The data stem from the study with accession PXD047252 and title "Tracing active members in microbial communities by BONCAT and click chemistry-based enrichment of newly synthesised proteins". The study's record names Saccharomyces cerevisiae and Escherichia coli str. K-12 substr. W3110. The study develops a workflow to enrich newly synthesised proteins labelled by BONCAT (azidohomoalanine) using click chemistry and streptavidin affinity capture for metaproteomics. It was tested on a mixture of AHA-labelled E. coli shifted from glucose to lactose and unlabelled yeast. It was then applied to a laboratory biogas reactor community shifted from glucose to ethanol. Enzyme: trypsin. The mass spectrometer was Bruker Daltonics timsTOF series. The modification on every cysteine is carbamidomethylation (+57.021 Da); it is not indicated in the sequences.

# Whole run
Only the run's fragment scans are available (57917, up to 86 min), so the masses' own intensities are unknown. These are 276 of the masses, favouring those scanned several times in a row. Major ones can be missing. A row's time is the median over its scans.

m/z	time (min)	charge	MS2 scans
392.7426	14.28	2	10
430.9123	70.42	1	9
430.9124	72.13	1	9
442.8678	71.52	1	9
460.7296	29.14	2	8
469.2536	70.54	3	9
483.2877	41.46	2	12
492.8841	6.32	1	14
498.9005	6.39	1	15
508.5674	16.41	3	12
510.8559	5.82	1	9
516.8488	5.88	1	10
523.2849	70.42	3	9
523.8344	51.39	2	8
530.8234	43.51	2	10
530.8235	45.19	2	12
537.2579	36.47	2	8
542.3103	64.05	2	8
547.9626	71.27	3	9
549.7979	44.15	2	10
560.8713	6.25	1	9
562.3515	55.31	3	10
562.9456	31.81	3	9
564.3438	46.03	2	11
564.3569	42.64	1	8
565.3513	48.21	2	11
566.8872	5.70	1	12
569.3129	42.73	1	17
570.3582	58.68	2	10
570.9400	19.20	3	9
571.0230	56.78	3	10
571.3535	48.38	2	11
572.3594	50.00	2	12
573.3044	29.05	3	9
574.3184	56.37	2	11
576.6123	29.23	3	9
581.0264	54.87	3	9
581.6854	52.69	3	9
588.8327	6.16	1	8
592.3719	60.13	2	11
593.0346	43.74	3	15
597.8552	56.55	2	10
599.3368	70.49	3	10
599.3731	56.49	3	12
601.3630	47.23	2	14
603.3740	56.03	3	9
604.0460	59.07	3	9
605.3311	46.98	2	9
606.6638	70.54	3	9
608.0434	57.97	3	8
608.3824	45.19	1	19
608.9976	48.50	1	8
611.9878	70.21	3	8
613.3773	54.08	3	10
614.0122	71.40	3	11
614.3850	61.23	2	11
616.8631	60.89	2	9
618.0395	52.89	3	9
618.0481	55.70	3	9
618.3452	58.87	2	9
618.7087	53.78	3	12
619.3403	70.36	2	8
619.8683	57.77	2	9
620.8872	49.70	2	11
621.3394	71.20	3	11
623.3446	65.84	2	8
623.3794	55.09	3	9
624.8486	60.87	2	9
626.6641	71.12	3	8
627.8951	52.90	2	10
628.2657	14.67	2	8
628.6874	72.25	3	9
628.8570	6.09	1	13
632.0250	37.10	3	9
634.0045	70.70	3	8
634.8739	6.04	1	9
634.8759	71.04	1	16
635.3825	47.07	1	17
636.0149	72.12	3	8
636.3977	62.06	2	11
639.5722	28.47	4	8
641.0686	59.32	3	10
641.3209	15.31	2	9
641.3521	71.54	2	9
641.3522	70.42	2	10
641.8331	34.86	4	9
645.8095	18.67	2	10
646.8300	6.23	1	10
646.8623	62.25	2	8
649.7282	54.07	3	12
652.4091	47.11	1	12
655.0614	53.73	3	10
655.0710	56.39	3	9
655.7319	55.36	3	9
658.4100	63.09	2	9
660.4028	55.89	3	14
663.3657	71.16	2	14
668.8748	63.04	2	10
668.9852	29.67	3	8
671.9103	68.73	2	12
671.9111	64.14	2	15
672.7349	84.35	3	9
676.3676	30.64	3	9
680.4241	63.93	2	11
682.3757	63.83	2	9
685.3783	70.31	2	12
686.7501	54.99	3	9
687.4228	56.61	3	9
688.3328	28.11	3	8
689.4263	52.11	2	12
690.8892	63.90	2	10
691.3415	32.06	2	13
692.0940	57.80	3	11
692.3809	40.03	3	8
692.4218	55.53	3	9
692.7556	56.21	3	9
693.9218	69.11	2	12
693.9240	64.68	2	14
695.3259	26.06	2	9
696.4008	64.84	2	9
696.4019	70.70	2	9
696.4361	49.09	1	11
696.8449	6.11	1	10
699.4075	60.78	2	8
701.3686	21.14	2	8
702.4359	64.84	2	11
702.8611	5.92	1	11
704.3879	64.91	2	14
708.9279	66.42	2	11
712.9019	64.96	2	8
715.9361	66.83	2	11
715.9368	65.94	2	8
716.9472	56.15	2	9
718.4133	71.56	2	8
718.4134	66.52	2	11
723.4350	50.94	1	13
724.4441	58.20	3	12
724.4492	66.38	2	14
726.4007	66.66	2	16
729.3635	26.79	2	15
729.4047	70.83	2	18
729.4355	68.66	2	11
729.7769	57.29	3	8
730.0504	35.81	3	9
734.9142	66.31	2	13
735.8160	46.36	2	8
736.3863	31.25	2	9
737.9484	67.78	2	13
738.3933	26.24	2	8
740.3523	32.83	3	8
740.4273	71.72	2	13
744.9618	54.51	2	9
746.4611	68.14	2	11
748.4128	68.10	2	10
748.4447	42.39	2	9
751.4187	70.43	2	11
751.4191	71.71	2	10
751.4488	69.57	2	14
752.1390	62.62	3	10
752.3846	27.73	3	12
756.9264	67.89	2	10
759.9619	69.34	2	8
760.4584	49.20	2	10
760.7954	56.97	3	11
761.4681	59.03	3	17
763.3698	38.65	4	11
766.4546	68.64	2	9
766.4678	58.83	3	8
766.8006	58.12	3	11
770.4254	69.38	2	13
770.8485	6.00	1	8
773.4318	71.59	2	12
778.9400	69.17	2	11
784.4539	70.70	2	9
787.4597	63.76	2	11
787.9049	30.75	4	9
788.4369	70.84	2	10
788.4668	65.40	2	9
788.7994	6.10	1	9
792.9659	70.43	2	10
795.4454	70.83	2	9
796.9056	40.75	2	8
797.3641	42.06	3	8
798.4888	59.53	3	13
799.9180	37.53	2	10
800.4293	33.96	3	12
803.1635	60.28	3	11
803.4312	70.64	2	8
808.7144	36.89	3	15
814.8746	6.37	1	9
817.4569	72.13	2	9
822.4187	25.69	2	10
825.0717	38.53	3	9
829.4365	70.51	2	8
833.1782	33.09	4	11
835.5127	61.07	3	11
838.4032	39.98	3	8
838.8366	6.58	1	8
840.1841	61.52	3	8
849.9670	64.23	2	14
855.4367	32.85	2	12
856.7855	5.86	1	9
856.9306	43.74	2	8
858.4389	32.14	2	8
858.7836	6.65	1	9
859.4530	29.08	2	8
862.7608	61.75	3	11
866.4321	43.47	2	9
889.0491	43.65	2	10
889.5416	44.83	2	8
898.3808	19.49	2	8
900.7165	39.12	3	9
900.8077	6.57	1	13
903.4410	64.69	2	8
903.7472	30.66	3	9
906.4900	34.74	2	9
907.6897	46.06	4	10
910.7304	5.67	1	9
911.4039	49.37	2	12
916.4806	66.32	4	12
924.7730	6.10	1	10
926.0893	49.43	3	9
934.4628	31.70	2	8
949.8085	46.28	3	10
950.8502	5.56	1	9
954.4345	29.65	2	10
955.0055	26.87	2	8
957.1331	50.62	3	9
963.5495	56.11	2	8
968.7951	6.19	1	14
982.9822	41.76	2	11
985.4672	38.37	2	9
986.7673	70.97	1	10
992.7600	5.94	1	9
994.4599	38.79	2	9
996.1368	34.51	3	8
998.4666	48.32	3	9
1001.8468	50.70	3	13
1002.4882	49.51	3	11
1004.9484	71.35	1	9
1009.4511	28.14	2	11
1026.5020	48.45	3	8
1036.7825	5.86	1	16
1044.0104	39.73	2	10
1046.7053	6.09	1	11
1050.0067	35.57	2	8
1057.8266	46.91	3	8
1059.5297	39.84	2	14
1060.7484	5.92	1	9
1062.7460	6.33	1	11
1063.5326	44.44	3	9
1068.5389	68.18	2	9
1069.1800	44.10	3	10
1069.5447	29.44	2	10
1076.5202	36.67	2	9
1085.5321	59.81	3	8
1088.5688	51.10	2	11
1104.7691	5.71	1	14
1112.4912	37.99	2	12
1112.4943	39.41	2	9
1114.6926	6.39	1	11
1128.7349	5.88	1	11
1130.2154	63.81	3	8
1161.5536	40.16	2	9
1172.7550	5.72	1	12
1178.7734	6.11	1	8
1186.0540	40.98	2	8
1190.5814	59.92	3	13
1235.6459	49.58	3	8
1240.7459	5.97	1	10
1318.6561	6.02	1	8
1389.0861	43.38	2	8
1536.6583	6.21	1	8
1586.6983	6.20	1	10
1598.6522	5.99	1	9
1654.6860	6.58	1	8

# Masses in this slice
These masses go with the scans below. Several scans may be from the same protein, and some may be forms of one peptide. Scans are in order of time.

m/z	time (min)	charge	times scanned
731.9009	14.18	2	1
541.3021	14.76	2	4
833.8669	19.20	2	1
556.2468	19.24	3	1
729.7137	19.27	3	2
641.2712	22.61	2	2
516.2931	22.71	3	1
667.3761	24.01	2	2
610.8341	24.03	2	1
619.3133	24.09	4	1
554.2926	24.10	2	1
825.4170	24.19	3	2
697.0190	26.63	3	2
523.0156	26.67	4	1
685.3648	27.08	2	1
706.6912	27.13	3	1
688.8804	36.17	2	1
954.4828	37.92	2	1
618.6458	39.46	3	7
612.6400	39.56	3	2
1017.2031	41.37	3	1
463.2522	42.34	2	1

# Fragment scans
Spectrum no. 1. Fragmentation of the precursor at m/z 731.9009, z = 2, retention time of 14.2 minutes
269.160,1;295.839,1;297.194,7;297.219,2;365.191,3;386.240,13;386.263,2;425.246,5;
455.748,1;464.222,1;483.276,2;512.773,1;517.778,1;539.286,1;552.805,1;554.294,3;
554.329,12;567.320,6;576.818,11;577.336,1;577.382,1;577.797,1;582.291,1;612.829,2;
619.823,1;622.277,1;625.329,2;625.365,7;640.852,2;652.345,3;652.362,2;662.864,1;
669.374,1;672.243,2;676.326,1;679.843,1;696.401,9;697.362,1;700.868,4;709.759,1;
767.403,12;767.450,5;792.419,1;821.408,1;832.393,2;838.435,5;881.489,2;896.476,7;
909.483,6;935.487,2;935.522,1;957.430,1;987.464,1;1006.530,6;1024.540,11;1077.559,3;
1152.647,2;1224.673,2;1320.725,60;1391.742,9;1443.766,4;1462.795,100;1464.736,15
Annotation: 386.24 is y4, 554.33 is y6, 625.37 is y7, 696.40 is y8, 767.45 is y9, 896.48 is y10, 1024.54 is y11, 512.77 is y11²⁺, 1152.65 is y12, 576.82 is y12²⁺, 1320.73 is y14, 1391.74 is y15, 567.32 is b6, 767.40 is b8, 838.44 is b9, 909.48 is b10, 1006.53 is b11, 1077.56 is b12, 539.29 is b12²⁺, 652.36 is y14-NH3²⁺, 821.41 is b9-NH3, 1462.80 is prec, 297.19 is internal-PAK, 425.25 is internal-PAKQ, 554.29 is internal-PAKQE, 625.33 is internal-PAKQEA
Sequences that fit:
  AAPAKQEAAAPAPAAK	0.99
Protein: Dihydrolipoyllysine-residue acetyltransferase component of pyruvate dehydrogenase complex (aceF, P06959)

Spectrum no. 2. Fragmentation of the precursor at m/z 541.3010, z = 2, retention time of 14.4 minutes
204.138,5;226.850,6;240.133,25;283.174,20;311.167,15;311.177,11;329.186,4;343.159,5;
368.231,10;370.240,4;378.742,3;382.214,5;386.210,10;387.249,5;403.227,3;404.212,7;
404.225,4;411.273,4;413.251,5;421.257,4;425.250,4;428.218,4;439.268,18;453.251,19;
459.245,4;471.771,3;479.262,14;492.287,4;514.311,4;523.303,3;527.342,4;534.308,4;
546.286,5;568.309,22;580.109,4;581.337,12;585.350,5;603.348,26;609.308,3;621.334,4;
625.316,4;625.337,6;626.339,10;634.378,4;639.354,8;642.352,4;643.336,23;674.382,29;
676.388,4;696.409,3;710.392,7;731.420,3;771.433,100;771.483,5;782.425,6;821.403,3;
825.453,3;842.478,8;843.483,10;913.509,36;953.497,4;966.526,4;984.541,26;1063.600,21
Annotation: 204.14 is y2, 404.21 is y4, 603.35 is y6, 674.38 is y7, 771.43 is y8, 842.48 is y9, 913.51 is y10, 984.54 is y11, 240.13 is b3, 311.17 is b4, 479.26 is b6, 386.21 is y4-H2O, 329.19 is y7-NH3²⁺, 825.45 is y9-NH3, 966.53 is y11-H2O, 731.42 is b9-H2O, 459.25 is b11-H2O²⁺, 283.17 is a4, 368.23 is internal-PAAK, 439.27 is internal-PAAKA, 568.31 is internal-PAAKAE
Sequences that fit:
  PAAAPAAKAEGK	0.99
Protein: Dihydrolipoyllysine-residue acetyltransferase component of pyruvate dehydrogenase complex (aceF, P06959)

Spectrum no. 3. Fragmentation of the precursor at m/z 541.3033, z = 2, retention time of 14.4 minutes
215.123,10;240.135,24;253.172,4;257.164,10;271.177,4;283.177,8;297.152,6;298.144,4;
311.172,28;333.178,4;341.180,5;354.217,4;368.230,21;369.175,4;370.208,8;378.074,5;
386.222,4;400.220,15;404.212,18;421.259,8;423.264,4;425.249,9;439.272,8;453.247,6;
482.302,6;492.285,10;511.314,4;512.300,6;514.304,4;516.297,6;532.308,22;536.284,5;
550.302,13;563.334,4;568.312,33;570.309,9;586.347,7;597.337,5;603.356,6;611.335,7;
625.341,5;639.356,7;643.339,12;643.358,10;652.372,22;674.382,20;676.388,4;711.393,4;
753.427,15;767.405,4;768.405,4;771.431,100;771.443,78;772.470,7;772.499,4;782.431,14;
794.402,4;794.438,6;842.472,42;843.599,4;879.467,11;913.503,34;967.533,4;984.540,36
The same precursor as scan 2 and at about the same time. Shared peaks include scan 2's b4, y4, y6, y7, y8, y9, y10 and y11.
Annotation: 333.18 is y3, 404.21 is y4, 532.31 is y5, 603.36 is y6, 674.38 is y7, 771.43 is y8, 386.22 is y8²⁺, 842.47 is y9, 913.50 is y10, 984.54 is y11, 240.14 is b3, 311.17 is b4, 550.30 is b7, 514.30 is y5-H2O, 753.43 is y8-H2O, 967.53 is y11-NH3, 283.18 is a4, 271.18 is internal-AAK, 368.23 is internal-PAAK, 400.22 is internal-AKAE, 568.31 is internal-PAAKAE
Sequences that fit:
  PAAAPAAKAEGK	0.99
Protein: Dihydrolipoyllysine-residue acetyltransferase component of pyruvate dehydrogenase complex (aceF, P06959)

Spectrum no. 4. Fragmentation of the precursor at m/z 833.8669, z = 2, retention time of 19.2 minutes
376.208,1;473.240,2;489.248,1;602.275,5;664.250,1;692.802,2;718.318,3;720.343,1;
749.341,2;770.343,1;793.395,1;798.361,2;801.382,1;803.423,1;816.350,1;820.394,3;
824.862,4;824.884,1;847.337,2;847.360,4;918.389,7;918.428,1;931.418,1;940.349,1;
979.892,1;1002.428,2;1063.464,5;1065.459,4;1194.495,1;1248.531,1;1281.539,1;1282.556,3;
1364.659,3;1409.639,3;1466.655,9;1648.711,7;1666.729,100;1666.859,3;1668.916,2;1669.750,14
Annotation: 489.25 is y4, 718.32 is y6, 847.36 is y7, 918.39 is y8, 1065.46 is y9, 1194.50 is y10, 1281.54 is y11, 1409.64 is y12, 1466.66 is y13, 798.36 is y14²⁺, 473.24 is b5, 602.28 is b6, 749.34 is b7, 820.39 is b8, 1063.46 is b10, 931.42 is b9-H2O, 824.86 is prec-H2O²⁺, 1666.73 is prec
Sequences that fit:
  AEGKSEFAENDAYVH	0.99
Protein: Dihydrolipoyllysine-residue acetyltransferase component of pyruvate dehydrogenase complex (aceF, P06959)

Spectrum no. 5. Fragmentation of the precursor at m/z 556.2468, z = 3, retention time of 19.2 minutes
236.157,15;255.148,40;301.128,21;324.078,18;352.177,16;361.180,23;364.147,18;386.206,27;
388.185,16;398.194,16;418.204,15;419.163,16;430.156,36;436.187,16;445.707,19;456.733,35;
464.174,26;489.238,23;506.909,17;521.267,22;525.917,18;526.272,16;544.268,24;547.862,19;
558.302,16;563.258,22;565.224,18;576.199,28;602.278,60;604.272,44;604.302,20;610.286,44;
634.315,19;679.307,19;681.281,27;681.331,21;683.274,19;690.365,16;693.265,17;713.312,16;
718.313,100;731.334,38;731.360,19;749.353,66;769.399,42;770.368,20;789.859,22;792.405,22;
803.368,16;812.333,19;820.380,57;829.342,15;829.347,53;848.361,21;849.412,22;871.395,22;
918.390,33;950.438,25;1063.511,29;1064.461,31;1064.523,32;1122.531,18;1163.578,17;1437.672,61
Same neutral mass as scan 4, in a different charge state and at about the same time. Recurring here: that scan's b6, b7, b8, y4, y6 and y8.
Annotation: 255.15 is y2, 418.20 is y3, 489.24 is y4, 604.27 is y5, 718.31 is y6, 918.39 is y8, 386.21 is b4, 602.28 is b6, 749.35 is b7, 820.38 is b8, 829.35 is y7-H2O, 731.33 is b7-H2O, 803.37 is b8-NH3, 364.15 is internal-SEF, 430.16 is internal-AEND, 464.17 is internal-NDAY
Sequences that fit:
  AEGKSEFAENDAYVH	0.99
Protein: Dihydrolipoyllysine-residue acetyltransferase component of pyruvate dehydrogenase complex (aceF, P06959)

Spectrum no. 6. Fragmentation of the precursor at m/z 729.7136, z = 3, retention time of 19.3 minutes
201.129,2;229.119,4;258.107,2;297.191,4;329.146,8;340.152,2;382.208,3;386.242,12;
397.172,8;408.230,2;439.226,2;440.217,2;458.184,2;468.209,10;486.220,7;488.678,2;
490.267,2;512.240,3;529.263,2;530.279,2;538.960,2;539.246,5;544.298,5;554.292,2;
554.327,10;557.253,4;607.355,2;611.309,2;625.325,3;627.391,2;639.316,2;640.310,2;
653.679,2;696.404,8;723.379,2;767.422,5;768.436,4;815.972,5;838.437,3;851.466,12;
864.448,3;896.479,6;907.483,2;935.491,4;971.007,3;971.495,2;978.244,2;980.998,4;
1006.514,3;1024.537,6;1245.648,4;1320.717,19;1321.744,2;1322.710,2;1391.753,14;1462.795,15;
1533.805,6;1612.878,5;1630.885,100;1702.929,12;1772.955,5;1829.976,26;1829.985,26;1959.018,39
Against scan 1, the neutral mass is about 724.33 Da heavier. Recurring here: scan 1's y4, y6, y8, y10, y11, y14 and y15.
Annotation: 386.24 is y4, 554.33 is y6, 696.40 is y8, 896.48 is y10, 1024.54 is y11, 1320.72 is y14, 1391.75 is y15, 1462.80 is y16, 767.42 is y17²⁺, 1630.89 is y18, 851.47 is y19²⁺, 1772.96 is y20, 1829.99 is y21, 1959.02 is y22, 653.68 is y22³⁺, 229.12 is b2, 486.22 is b5, 557.25 is b6, 1006.51 is y11-H2O, 723.38 is y16-NH3²⁺, 1612.88 is y18-H2O, 971.01 is y22-H2O²⁺, 971.50 is y22-NH3²⁺, 340.15 is b3-H2O, 397.17 is b4-H2O, 468.21 is b5-H2O, 539.25 is b6-H2O, 529.26 is a6, 258.11 is internal-QE, 297.19 is internal-PAK, 329.15 is internal-QEA, 554.29 is internal-PAKQE, 625.33 is internal-PAKQEA
Sequences that fit:
  EVEGAAPAAAPAKQEAAAPAPAAK	0.99
Protein: Dihydrolipoyllysine-residue acetyltransferase component of pyruvate dehydrogenase complex (aceF, P06959)

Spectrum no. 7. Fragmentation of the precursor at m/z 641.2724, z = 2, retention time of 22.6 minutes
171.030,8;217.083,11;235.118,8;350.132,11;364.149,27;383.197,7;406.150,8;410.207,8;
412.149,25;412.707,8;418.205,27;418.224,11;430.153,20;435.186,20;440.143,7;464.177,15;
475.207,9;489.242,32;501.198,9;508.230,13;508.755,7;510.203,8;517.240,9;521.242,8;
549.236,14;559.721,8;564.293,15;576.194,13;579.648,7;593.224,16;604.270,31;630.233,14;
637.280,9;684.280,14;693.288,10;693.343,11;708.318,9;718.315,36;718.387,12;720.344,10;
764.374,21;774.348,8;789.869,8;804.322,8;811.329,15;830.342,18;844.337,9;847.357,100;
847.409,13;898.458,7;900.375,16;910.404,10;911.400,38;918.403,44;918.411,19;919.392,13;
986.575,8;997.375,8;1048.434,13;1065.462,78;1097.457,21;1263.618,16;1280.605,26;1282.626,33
Compared with scan 5, the neutral mass is about 385.19 Da lighter. Shared peaks include that scan's y3, y4, y5, y6 and y8. Shifted by that mass: that scan's b6 to 217.08 (b2 here), b8 to 435.19 (b4 here).
Annotation: 418.21 is y3, 489.24 is y4, 604.27 is y5, 718.32 is y6, 847.36 is y7, 918.40 is y8, 1065.46 is y9, 217.08 is b2, 364.15 is b3, 435.19 is b4, 830.34 is y7-NH3, 900.38 is y8-H2O, 1048.43 is y9-NH3, 350.13 is internal-DAY, 430.15 is internal-AEND, 464.18 is internal-NDAY
Sequences that fit:
  SEFAENDAYVH	0.99
Protein: Dihydrolipoyllysine-residue acetyltransferase component of pyruvate dehydrogenase complex (aceF, P06959)

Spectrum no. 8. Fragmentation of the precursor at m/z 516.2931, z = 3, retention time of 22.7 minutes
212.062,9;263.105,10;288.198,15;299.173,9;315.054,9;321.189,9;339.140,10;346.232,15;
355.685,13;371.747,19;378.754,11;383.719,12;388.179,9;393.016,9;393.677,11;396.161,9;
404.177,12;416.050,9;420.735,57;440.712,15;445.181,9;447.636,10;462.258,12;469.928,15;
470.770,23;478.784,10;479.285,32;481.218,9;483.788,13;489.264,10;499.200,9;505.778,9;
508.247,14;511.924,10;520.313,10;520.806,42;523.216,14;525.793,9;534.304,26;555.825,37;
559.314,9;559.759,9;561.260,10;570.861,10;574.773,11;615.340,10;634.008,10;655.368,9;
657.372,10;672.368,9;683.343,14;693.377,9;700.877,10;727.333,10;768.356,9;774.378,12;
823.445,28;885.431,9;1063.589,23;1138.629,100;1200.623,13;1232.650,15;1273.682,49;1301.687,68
Annotation: 420.74 is b7²⁺, 534.30 is b9²⁺, 1138.63 is b10, 1301.69 is b11, 700.88 is b12²⁺, 823.45 is b7-NH3, 525.79 is b9-NH3²⁺
Sequences that fit:
  GRILREDVQAYVK	0.90
Protein: Dihydrolipoyllysine-residue acetyltransferase component of pyruvate dehydrogenase complex (aceF, P06959)

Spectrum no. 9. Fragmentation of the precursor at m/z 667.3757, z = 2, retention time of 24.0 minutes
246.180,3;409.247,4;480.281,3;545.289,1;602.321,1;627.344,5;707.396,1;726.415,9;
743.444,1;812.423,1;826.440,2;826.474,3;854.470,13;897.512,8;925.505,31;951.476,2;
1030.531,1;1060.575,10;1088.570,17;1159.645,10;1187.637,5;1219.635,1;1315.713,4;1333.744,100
Annotation: 246.18 is y2, 409.25 is y3, 480.28 is y4, 951.48 is y8, 627.34 is b5, 726.42 is b6, 854.47 is b7, 925.51 is b8, 1088.57 is b9, 1187.64 is b10, 545.29 is y9-H2O²⁺, 602.32 is y10-NH3²⁺, 826.47 is a7, 897.51 is a8, 1060.58 is a9, 1159.65 is a10, 1333.74 is prec
Sequences that fit:
  ILREDVQAYVK	0.99
Protein: Dihydrolipoyllysine-residue acetyltransferase component of pyruvate dehydrogenase complex (aceF, P06959)

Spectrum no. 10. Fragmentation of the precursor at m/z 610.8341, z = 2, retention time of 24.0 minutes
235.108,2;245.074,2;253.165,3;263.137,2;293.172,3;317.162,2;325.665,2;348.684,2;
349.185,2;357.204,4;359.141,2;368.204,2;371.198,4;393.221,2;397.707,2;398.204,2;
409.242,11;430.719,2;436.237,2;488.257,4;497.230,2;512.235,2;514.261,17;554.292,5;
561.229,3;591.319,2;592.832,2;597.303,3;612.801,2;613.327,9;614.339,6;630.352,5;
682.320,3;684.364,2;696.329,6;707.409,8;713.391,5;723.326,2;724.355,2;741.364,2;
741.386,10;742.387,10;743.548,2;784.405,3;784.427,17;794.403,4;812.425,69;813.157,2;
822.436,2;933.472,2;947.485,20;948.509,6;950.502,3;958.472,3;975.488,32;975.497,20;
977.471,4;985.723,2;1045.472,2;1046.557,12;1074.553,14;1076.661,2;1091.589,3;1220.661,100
Compared with scan 9, the neutral mass is about 113.08 Da lighter. Recurring here: scan 9's y3. Shifted by that mass: scan 9's b5 to 514.26 (b4 here), b6 to 613.33 (b5 here), b7 to 741.39 (b6 here), b8 to 812.43 (b7 here), b9 to 975.49 (b8 here).
Annotation: 409.24 is y3, 707.41 is y6, 822.44 is y7, 554.29 is y9²⁺, 514.26 is b4, 613.33 is b5, 741.39 is b6, 371.20 is b6²⁺, 812.43 is b7, 975.49 is b8, 1074.55 is b9, 591.32 is y5-NH3, 933.47 is y8-H2O, 253.17 is b2-NH3, 497.23 is b4-NH3, 724.36 is b6-NH3, 397.71 is b7-H2O²⁺, 398.20 is b7-NH3²⁺, 958.47 is b8-NH3, 713.39 is a6, 784.43 is a7, 1046.56 is a9, 1220.66 is prec, 235.11 is internal-AY, 263.14 is internal-YV
Sequences that fit:
  LREDVQAYVK	0.99
Protein: Dihydrolipoyllysine-residue acetyltransferase component of pyruvate dehydrogenase complex (aceF, P06959)

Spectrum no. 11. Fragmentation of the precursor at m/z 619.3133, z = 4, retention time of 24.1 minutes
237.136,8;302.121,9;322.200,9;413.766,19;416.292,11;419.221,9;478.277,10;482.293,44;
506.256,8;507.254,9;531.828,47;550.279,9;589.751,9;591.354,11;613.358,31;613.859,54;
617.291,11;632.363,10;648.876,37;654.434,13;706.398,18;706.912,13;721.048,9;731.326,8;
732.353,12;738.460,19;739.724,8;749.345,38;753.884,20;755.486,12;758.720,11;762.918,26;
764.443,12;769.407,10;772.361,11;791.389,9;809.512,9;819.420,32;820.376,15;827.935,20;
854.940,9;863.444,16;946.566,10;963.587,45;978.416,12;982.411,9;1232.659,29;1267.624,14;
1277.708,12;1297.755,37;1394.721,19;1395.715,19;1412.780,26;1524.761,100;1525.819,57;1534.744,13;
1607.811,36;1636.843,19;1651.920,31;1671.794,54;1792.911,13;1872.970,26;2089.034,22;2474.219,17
Against scan 4, the neutral mass is about 807.50 Da heavier. Shared peaks include that scan's b7 and b8. Moved by the same mass: scan 4's y6 to 1525.82 (y13 here), y9 to 1872.97 (y16 here), y11 to 2089.03 (y18 here).
Annotation: 654.43 is y5, 755.49 is y6, 413.77 is y7²⁺, 963.59 is y8, 482.29 is y8²⁺, 531.83 is y9²⁺, 613.36 is y10²⁺, 648.88 is y11²⁺, 706.40 is y12²⁺, 1525.82 is y13, 827.94 is y14²⁺, 863.44 is y15²⁺, 1872.97 is y16, 2089.03 is y18, 739.72 is y19³⁺, 758.72 is y20³⁺, 749.35 is b7, 820.38 is b8, 589.75 is b11²⁺, 738.46 is y6-NH3, 946.57 is y8-NH3, 1636.84 is y14-H2O, 819.42 is y14-NH3²⁺, 854.94 is y15-NH3²⁺, 731.33 is b7-H2O, 2474.22 is prec
Sequences that fit:
  AEGKSEFAENDAYVHATPLIRR	0.99
Protein: Dihydrolipoyllysine-residue acetyltransferase component of pyruvate dehydrogenase complex (aceF, P06959)
Likely co-fragmented peptide: ALM[Oxidation]EYDESLRSELRK (3+), giving 1232.66 is y10, 1395.72 is y11, 1524.76 is y12, 1671.79 is y13

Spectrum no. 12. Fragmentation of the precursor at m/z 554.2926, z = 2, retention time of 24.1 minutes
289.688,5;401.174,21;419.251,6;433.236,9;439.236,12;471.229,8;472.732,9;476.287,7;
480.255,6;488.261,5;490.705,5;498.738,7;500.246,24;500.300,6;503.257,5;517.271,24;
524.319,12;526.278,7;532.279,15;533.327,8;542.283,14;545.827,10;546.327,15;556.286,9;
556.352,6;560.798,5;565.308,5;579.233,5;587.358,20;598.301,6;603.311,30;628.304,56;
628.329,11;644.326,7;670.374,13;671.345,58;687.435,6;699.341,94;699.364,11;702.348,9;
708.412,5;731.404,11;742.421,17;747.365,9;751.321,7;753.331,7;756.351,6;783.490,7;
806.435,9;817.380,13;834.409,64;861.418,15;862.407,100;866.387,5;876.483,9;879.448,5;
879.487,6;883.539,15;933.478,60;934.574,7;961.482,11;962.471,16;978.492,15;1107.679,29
Compared with scan 10, this peptide measures about 113.08 Da lighter. Shifted by that mass: scan 10's b4 to 401.17 (b3 here), b5 to 500.25 (b4 here), b6 to 628.30 (b5 here), b7 to 699.34 (b6 here), b8 to 862.41 (b7 here).
Annotation: 401.17 is b3, 500.25 is b4, 628.30 is b5, 699.34 is b6, 862.41 is b7, 671.35 is a6, 834.41 is a7
Sequences that fit:
  REDVQAYVK	0.98
Protein: Dihydrolipoyllysine-residue acetyltransferase component of pyruvate dehydrogenase complex (aceF, P06959)

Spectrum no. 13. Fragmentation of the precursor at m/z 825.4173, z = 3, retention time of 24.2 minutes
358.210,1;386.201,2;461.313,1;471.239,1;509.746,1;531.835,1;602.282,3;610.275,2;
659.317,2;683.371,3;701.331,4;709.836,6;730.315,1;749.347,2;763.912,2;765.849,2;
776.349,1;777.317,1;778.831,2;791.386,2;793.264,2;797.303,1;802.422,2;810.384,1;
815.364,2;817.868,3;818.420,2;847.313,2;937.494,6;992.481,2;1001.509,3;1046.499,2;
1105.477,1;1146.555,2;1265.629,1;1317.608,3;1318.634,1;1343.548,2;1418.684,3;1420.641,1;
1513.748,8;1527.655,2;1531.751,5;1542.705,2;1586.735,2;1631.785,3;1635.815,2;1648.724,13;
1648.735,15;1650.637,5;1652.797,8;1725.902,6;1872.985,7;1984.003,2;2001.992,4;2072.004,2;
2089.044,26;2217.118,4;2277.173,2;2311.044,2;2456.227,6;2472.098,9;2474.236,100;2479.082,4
Same neutral mass as scan 11, in a different charge state and at about the same time. The peaks in common include that scan's b7, y9²⁺, y16 and y18.
Annotation: 531.84 is y9²⁺, 1725.90 is y15, 1872.99 is y16, 2001.99 is y17, 1001.51 is y17²⁺, 2089.04 is y18, 2217.12 is y19, 386.20 is b4, 602.28 is b6, 749.35 is b7, 1648.72 is b15, 1984.00 is y17-H2O, 2072.00 is y18-NH3, 358.21 is a4, 2474.24 is prec
Sequences that fit:
  AEGKSEFAENDAYVHATPLIRR	0.90
Protein: Dihydrolipoyllysine-residue acetyltransferase component of pyruvate dehydrogenase complex (aceF, P06959)

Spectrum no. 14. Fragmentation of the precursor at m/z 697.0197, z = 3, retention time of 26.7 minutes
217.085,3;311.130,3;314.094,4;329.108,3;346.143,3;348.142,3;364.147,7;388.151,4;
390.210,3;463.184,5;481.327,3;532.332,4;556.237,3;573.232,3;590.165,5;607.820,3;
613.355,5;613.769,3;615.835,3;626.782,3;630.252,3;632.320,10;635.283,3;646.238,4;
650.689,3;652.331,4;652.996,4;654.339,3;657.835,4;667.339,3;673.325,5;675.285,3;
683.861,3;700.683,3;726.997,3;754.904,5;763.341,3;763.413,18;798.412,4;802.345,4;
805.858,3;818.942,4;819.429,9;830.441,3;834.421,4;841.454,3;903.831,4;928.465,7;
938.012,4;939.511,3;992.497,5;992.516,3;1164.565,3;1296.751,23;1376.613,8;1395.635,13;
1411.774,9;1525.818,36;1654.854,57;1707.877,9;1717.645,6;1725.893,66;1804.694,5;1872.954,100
Relative to scan 11, the neutral mass is about 385.19 Da lighter. Shared peaks include that scan's y10²⁺, y13 and y16.
Annotation: 613.36 is y10²⁺, 1296.75 is y11, 1411.77 is y12, 1525.82 is y13, 763.41 is y13²⁺, 1654.85 is y14, 1725.89 is y15, 1872.95 is y16, 217.09 is b2, 364.15 is b3, 754.90 is y13-NH3²⁺, 818.94 is y14-H2O²⁺, 819.43 is y14-NH3²⁺, 1707.88 is y15-H2O, 928.47 is y16-NH3²⁺, 992.50 is y17-H2O²⁺, 346.14 is b3-H2O
Sequences that fit:
  SEFAENDAYVHATPLIRR	0.90
Protein: Dihydrolipoyllysine-residue acetyltransferase component of pyruvate dehydrogenase complex (aceF, P06959)

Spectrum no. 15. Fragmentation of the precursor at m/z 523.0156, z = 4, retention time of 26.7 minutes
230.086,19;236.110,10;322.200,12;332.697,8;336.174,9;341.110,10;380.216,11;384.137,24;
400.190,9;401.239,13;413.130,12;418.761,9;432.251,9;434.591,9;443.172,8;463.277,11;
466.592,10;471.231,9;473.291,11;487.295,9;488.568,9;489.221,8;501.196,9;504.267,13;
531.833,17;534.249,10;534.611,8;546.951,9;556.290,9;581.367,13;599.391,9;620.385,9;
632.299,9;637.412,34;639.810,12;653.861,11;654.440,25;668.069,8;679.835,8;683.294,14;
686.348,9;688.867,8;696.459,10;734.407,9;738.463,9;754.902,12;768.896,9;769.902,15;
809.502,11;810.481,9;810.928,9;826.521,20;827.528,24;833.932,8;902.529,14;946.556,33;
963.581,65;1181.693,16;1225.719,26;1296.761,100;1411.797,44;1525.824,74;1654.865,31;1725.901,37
Same neutral mass as scan 14, in a different charge state and at about the same time. Recurring here: that scan's y11, y12, y13, y14 and y15.
Annotation: 654.44 is y5, 826.52 is y7, 963.58 is y8, 531.83 is y9²⁺, 1225.72 is y10, 1296.76 is y11, 1411.80 is y12, 1525.82 is y13, 1654.87 is y14, 1725.90 is y15, 637.41 is y5-NH3, 738.46 is y6-NH3, 809.50 is y7-NH3, 946.56 is y8-NH3, 473.29 is y8-H2O²⁺, 754.90 is y13-NH3²⁺
Sequences that fit:
  SEFAENDAYVHATPLIRR	0.99
Protein: Dihydrolipoyllysine-residue acetyltransferase component of pyruvate dehydrogenase complex (aceF, P06959)

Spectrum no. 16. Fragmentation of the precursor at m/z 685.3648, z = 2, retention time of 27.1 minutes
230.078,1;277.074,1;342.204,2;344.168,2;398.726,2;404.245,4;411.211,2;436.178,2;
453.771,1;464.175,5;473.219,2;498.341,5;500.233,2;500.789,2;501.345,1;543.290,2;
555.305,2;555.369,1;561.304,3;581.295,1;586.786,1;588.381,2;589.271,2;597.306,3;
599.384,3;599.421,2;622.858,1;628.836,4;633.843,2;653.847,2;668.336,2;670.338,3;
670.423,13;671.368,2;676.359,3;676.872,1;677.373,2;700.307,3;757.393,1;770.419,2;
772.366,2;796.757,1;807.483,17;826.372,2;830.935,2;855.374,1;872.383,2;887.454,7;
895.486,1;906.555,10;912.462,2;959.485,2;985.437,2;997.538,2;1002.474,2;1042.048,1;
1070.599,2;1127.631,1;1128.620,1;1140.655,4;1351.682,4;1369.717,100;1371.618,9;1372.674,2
Annotation: 498.34 is y4, 599.38 is y5, 670.42 is y6, 807.48 is y7, 404.25 is y7²⁺, 906.56 is y8, 453.77 is y8²⁺, 1140.66 is y10, 230.08 is b2, 464.18 is b4, 700.31 is b6, 872.38 is b8, 855.37 is b8-NH3, 676.36 is prec-H2O²⁺, 1369.72 is prec
Sequences that fit:
  NDAYVHATPLIR	0.99
Protein: Dihydrolipoyllysine-residue acetyltransferase component of pyruvate dehydrogenase complex (aceF, P06959)

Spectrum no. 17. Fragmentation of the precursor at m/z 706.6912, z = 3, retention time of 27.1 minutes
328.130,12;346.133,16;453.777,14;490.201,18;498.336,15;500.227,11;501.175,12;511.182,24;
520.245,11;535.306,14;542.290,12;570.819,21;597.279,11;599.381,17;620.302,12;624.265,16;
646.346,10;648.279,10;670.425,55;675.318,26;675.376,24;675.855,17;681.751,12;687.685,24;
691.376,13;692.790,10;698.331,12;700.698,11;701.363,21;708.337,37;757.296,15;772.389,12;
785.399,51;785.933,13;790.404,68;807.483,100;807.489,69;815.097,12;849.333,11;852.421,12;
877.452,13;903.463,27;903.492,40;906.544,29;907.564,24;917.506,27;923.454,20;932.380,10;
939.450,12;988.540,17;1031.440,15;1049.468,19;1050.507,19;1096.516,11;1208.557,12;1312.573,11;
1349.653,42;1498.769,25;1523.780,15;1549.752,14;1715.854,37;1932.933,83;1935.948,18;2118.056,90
Relative to scan 16, the neutral mass is about 748.34 Da heavier. Shared peaks include that scan's y4, y5, y6, y7, y8 and y8²⁺.
Annotation: 498.34 is y4, 599.38 is y5, 670.43 is y6, 807.48 is y7, 906.54 is y8, 453.78 is y8²⁺, 535.31 is y9²⁺, 570.82 is y10²⁺, 1498.77 is y13, 785.40 is y14²⁺, 923.45 is y16²⁺, 1932.93 is y17, 687.69 is y18³⁺, 620.30 is b6, 1031.44 is b10-H2O, 700.70 is prec-H2O³⁺, 2118.06 is prec
Sequences that fit:
  GKSEFAENDAYVHATPLIR	0.99
Protein: Dihydrolipoyllysine-residue acetyltransferase component of pyruvate dehydrogenase complex (aceF, P06959)

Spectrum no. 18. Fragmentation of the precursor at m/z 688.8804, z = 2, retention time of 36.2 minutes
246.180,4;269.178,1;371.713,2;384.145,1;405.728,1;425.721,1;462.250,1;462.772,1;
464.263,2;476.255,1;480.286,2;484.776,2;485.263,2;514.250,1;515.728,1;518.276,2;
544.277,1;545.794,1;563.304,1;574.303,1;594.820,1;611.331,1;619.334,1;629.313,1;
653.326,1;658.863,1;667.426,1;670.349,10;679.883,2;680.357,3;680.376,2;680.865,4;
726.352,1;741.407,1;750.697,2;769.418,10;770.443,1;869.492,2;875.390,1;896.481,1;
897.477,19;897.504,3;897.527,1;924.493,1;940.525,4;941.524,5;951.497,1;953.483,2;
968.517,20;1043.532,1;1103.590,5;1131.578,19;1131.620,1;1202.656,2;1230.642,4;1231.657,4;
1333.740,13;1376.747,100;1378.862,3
Compared with scan 9, this peptide measures about 43.01 Da heavier. Shared peaks include scan 9's y2 and y4. Moved by the same mass: that scan's b5 to 670.35, b6 to 769.42, b7 to 897.48, b8 to 968.52, b9 to 1131.58.
Annotation: 246.18 is y2, 480.29 is y4, 670.35 is b5, 769.42 is b6, 897.48 is b7, 968.52 is b8, 1131.58 is b9, 1230.64 is b10, 1202.66 is y10-H2O, 653.33 is b5-NH3, 476.26 is b8-NH3²⁺, 940.53 is a8, 1103.59 is a9, 679.88 is prec-H2O²⁺, 680.38 is prec-NH3²⁺, 1376.75 is prec
Sequences that fit:
  [Carbamyl]-ILREDVQAYVK	0.70
  something else	0.30
Protein: Dihydrolipoyllysine-residue acetyltransferase component of pyruvate dehydrogenase complex (aceF, P06959), if the peptide is right

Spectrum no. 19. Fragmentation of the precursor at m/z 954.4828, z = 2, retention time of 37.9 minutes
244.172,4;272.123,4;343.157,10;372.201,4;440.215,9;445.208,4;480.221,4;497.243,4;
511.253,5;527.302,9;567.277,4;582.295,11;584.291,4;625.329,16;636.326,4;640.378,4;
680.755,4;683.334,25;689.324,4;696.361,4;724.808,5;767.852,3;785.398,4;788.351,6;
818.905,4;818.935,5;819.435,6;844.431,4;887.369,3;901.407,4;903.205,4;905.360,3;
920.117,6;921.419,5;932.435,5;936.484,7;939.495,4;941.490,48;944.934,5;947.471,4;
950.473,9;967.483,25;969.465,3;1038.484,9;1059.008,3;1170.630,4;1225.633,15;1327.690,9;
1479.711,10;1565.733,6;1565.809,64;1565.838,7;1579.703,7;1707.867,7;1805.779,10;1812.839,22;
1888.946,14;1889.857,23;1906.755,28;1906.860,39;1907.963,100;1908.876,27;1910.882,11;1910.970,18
Annotation: 527.30 is y4, 640.38 is y5, 844.43 is y7, 941.49 is y8, 1225.63 is y12, 1565.81 is y16, 818.94 is y17²⁺, 1707.87 is y18, 272.12 is b3, 343.16 is b4, 440.22 is b5, 511.25 is b6, 582.30 is b7, 683.33 is b8, 967.48 is b12, 1907.96 is prec, 819.44 is y17²⁺+i
Sequences that fit:
  AEAAPAATGGGIPGM[Oxidation]LPWPK	0.99
Protein: Dihydrolipoyllysine-residue acetyltransferase component of pyruvate dehydrogenase complex (aceF, P06959)

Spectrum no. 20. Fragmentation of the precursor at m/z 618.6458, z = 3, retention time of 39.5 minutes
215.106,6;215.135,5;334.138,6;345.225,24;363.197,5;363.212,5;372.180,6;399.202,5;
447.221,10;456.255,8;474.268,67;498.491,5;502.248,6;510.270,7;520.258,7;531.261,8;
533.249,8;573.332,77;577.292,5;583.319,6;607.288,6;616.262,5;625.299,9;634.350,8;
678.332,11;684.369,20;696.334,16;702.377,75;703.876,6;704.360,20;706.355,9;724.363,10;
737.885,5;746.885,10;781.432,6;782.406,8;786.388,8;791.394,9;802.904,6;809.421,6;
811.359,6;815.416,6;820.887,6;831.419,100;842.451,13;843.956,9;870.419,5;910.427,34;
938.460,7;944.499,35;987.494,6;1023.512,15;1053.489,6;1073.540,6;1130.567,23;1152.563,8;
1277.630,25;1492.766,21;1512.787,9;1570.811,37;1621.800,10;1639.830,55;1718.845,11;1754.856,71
Annotation: 345.23 is y3, 474.27 is y4, 573.33 is y5, 702.38 is y6, 831.42 is y7, 944.50 is y8, 1073.54 is y9, 1130.57 is y10, 1277.63 is y11, 1492.77 is y13, 746.89 is y13²⁺, 1639.83 is y14, 1754.86 is y15, 215.11 is b2, 577.29 is b5, 724.36 is b6, 910.43 is b8, 1023.51 is b9, 1152.56 is b10, 456.26 is y4-H2O, 684.37 is y6-H2O, 737.89 is y13-H2O²⁺, 1621.80 is y14-H2O, 706.36 is b6-H2O, 802.90 is b14-H2O²⁺, 334.14 is internal-FGE, 447.22 is internal-FGEI, 510.27 is internal-FSKF
Sequences that fit:
  VDFSKFGEIEEVELGR	0.99
Protein: Dihydrolipoyllysine-residue acetyltransferase component of pyruvate dehydrogenase complex (aceF, P06959)

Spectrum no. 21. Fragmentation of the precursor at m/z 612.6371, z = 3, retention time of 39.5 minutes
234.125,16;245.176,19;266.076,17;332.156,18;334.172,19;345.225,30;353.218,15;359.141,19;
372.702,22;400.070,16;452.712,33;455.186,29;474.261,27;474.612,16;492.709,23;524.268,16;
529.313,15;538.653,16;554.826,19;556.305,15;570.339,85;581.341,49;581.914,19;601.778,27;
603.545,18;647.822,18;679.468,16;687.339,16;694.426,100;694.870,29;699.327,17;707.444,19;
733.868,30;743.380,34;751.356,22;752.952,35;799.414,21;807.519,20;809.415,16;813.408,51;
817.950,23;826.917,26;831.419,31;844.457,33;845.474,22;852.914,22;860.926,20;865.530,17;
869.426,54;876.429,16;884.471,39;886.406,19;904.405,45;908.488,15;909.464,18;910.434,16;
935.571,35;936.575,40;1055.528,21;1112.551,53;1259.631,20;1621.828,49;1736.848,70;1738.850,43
Annotation: 345.23 is y3, 474.26 is y4, 813.41 is y7, 1055.53 is y9, 1112.55 is y10, 1259.63 is y11, 1621.83 is y14, 1736.85 is y15, 910.43 is b8, 831.42 is b15²⁺, 556.31 is y5-NH3, 908.49 is y8-H2O, 909.46 is y8-NH3, 334.17 is a3
Sequences that fit:
  VDFSKFGEIE[Dehydrated]EVELGR	0.40
  VDFSKFGEIEE[Dehydrated]VELGR	0.40
  something else	0.20
Protein: Dihydrolipoyllysine-residue acetyltransferase component of pyruvate dehydrogenase complex (aceF, P06959), if the peptide is right

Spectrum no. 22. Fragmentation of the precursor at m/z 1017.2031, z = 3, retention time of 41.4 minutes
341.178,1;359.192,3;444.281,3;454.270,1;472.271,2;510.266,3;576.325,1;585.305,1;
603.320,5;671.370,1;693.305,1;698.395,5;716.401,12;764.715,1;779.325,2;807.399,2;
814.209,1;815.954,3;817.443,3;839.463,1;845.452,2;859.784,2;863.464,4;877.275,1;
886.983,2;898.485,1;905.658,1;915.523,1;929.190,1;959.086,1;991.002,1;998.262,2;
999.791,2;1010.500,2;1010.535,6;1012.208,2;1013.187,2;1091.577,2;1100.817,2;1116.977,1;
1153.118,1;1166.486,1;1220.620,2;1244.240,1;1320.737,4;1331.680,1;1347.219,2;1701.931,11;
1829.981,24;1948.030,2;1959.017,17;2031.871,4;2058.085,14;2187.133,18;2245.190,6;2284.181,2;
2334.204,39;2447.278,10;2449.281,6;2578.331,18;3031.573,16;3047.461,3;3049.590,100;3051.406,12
Against scan 6, the neutral mass is about 862.47 Da heavier. Shared peaks include that scan's y14, y21 and y22. Shifted by that mass: scan 6's b2 to 1091.58 (b10 here).
Annotation: 1320.74 is y14, 815.95 is y18²⁺, 1701.93 is y19, 886.98 is y20²⁺, 1829.98 is y21, 1959.02 is y22, 2058.09 is y23, 2187.13 is y24, 2334.20 is y25, 2447.28 is y26, 2578.33 is y27, 359.19 is b4, 472.27 is b5, 603.32 is b6, 716.40 is b7, 863.46 is b8, 1091.58 is b10, 1220.62 is b11, 341.18 is b4-H2O, 454.27 is b5-H2O, 585.31 is b6-H2O, 698.40 is b7-H2O, 845.45 is b8-H2O, 444.28 is a5, 3049.59 is prec
Sequences that fit:
  TGSLIMIFEVEGAAPAAAPAKQEAAAPAPAAK	0.90
Protein: Dihydrolipoyllysine-residue acetyltransferase component of pyruvate dehydrogenase complex (aceF, P06959)

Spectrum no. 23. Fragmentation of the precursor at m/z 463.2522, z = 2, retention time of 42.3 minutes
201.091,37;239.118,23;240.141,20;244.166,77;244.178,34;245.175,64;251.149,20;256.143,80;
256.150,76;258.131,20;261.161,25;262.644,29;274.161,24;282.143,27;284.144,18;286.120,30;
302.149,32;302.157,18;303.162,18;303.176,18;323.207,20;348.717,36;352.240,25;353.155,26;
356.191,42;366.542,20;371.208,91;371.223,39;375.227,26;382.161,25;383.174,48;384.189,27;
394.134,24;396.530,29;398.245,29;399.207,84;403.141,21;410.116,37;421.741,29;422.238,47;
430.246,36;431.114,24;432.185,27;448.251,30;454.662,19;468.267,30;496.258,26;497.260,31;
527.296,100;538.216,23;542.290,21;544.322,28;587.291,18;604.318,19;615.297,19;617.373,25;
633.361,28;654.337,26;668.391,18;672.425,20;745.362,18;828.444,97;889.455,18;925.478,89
Annotation: 244.17 is y2, 430.25 is y3, 527.30 is y4, 828.44 is y7, 286.12 is b3, 399.21 is b4, 496.26 is b5, 258.13 is a3, 468.27 is a5
Sequences that fit:
  PGMLPWPK	0.98
Protein: Dihydrolipoyllysine-residue acetyltransferase component of pyruvate dehydrogenase complex (aceF, P06959)

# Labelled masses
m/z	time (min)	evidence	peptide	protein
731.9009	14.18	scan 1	AAPAKQEAAAPAPAAK	aceF
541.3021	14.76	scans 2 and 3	PAAAPAAKAEGK	aceF
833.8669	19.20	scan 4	AEGKSEFAENDAYVH	aceF
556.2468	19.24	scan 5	AEGKSEFAENDAYVH	aceF
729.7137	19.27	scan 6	EVEGAAPAAAPAKQEAAAPAPAAK	aceF
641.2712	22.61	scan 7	SEFAENDAYVH	aceF
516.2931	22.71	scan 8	GRILREDVQAYVK	aceF
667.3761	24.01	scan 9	ILREDVQAYVK	aceF
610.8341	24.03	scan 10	LREDVQAYVK	aceF
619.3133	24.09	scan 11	AEGKSEFAENDAYVHATPLIRR	aceF
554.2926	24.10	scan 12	REDVQAYVK	aceF
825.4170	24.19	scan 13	AEGKSEFAENDAYVHATPLIRR	aceF
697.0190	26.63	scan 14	SEFAENDAYVHATPLIRR	aceF
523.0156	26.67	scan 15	SEFAENDAYVHATPLIRR	aceF
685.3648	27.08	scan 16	NDAYVHATPLIR	aceF
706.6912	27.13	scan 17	GKSEFAENDAYVHATPLIR	aceF
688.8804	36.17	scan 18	[Carbamyl]-ILREDVQAYVK (uncertain)	aceF, if the peptide is right
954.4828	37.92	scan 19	AEAAPAATGGGIPGM[Oxidation]LPWPK	aceF
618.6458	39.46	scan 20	VDFSKFGEIEEVELGR	aceF
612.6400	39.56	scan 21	VDFSKFGEIE[Dehydrated]EVELGR (only a guess)	aceF, if the peptide is right
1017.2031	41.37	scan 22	TGSLIMIFEVEGAAPAAAPAKQEAAAPAPAAK	aceF
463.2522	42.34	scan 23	PGMLPWPK	aceF

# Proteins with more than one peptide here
- Scans 1, 2, 3, 4, 5, 6, 7, 8, 9, 10, 11, 12, 13, 14, 15, 16, 17, 19, 20, 22 and 23: 17 peptides of Dihydrolipoyllysine-residue acetyltransferase component of pyruvate dehydrogenase complex (aceF, P06959). These scans cover residues 271-302, 306-335, 354-366 and 372-407 of its 630 residues. Scans 18 and 21 may belong here too.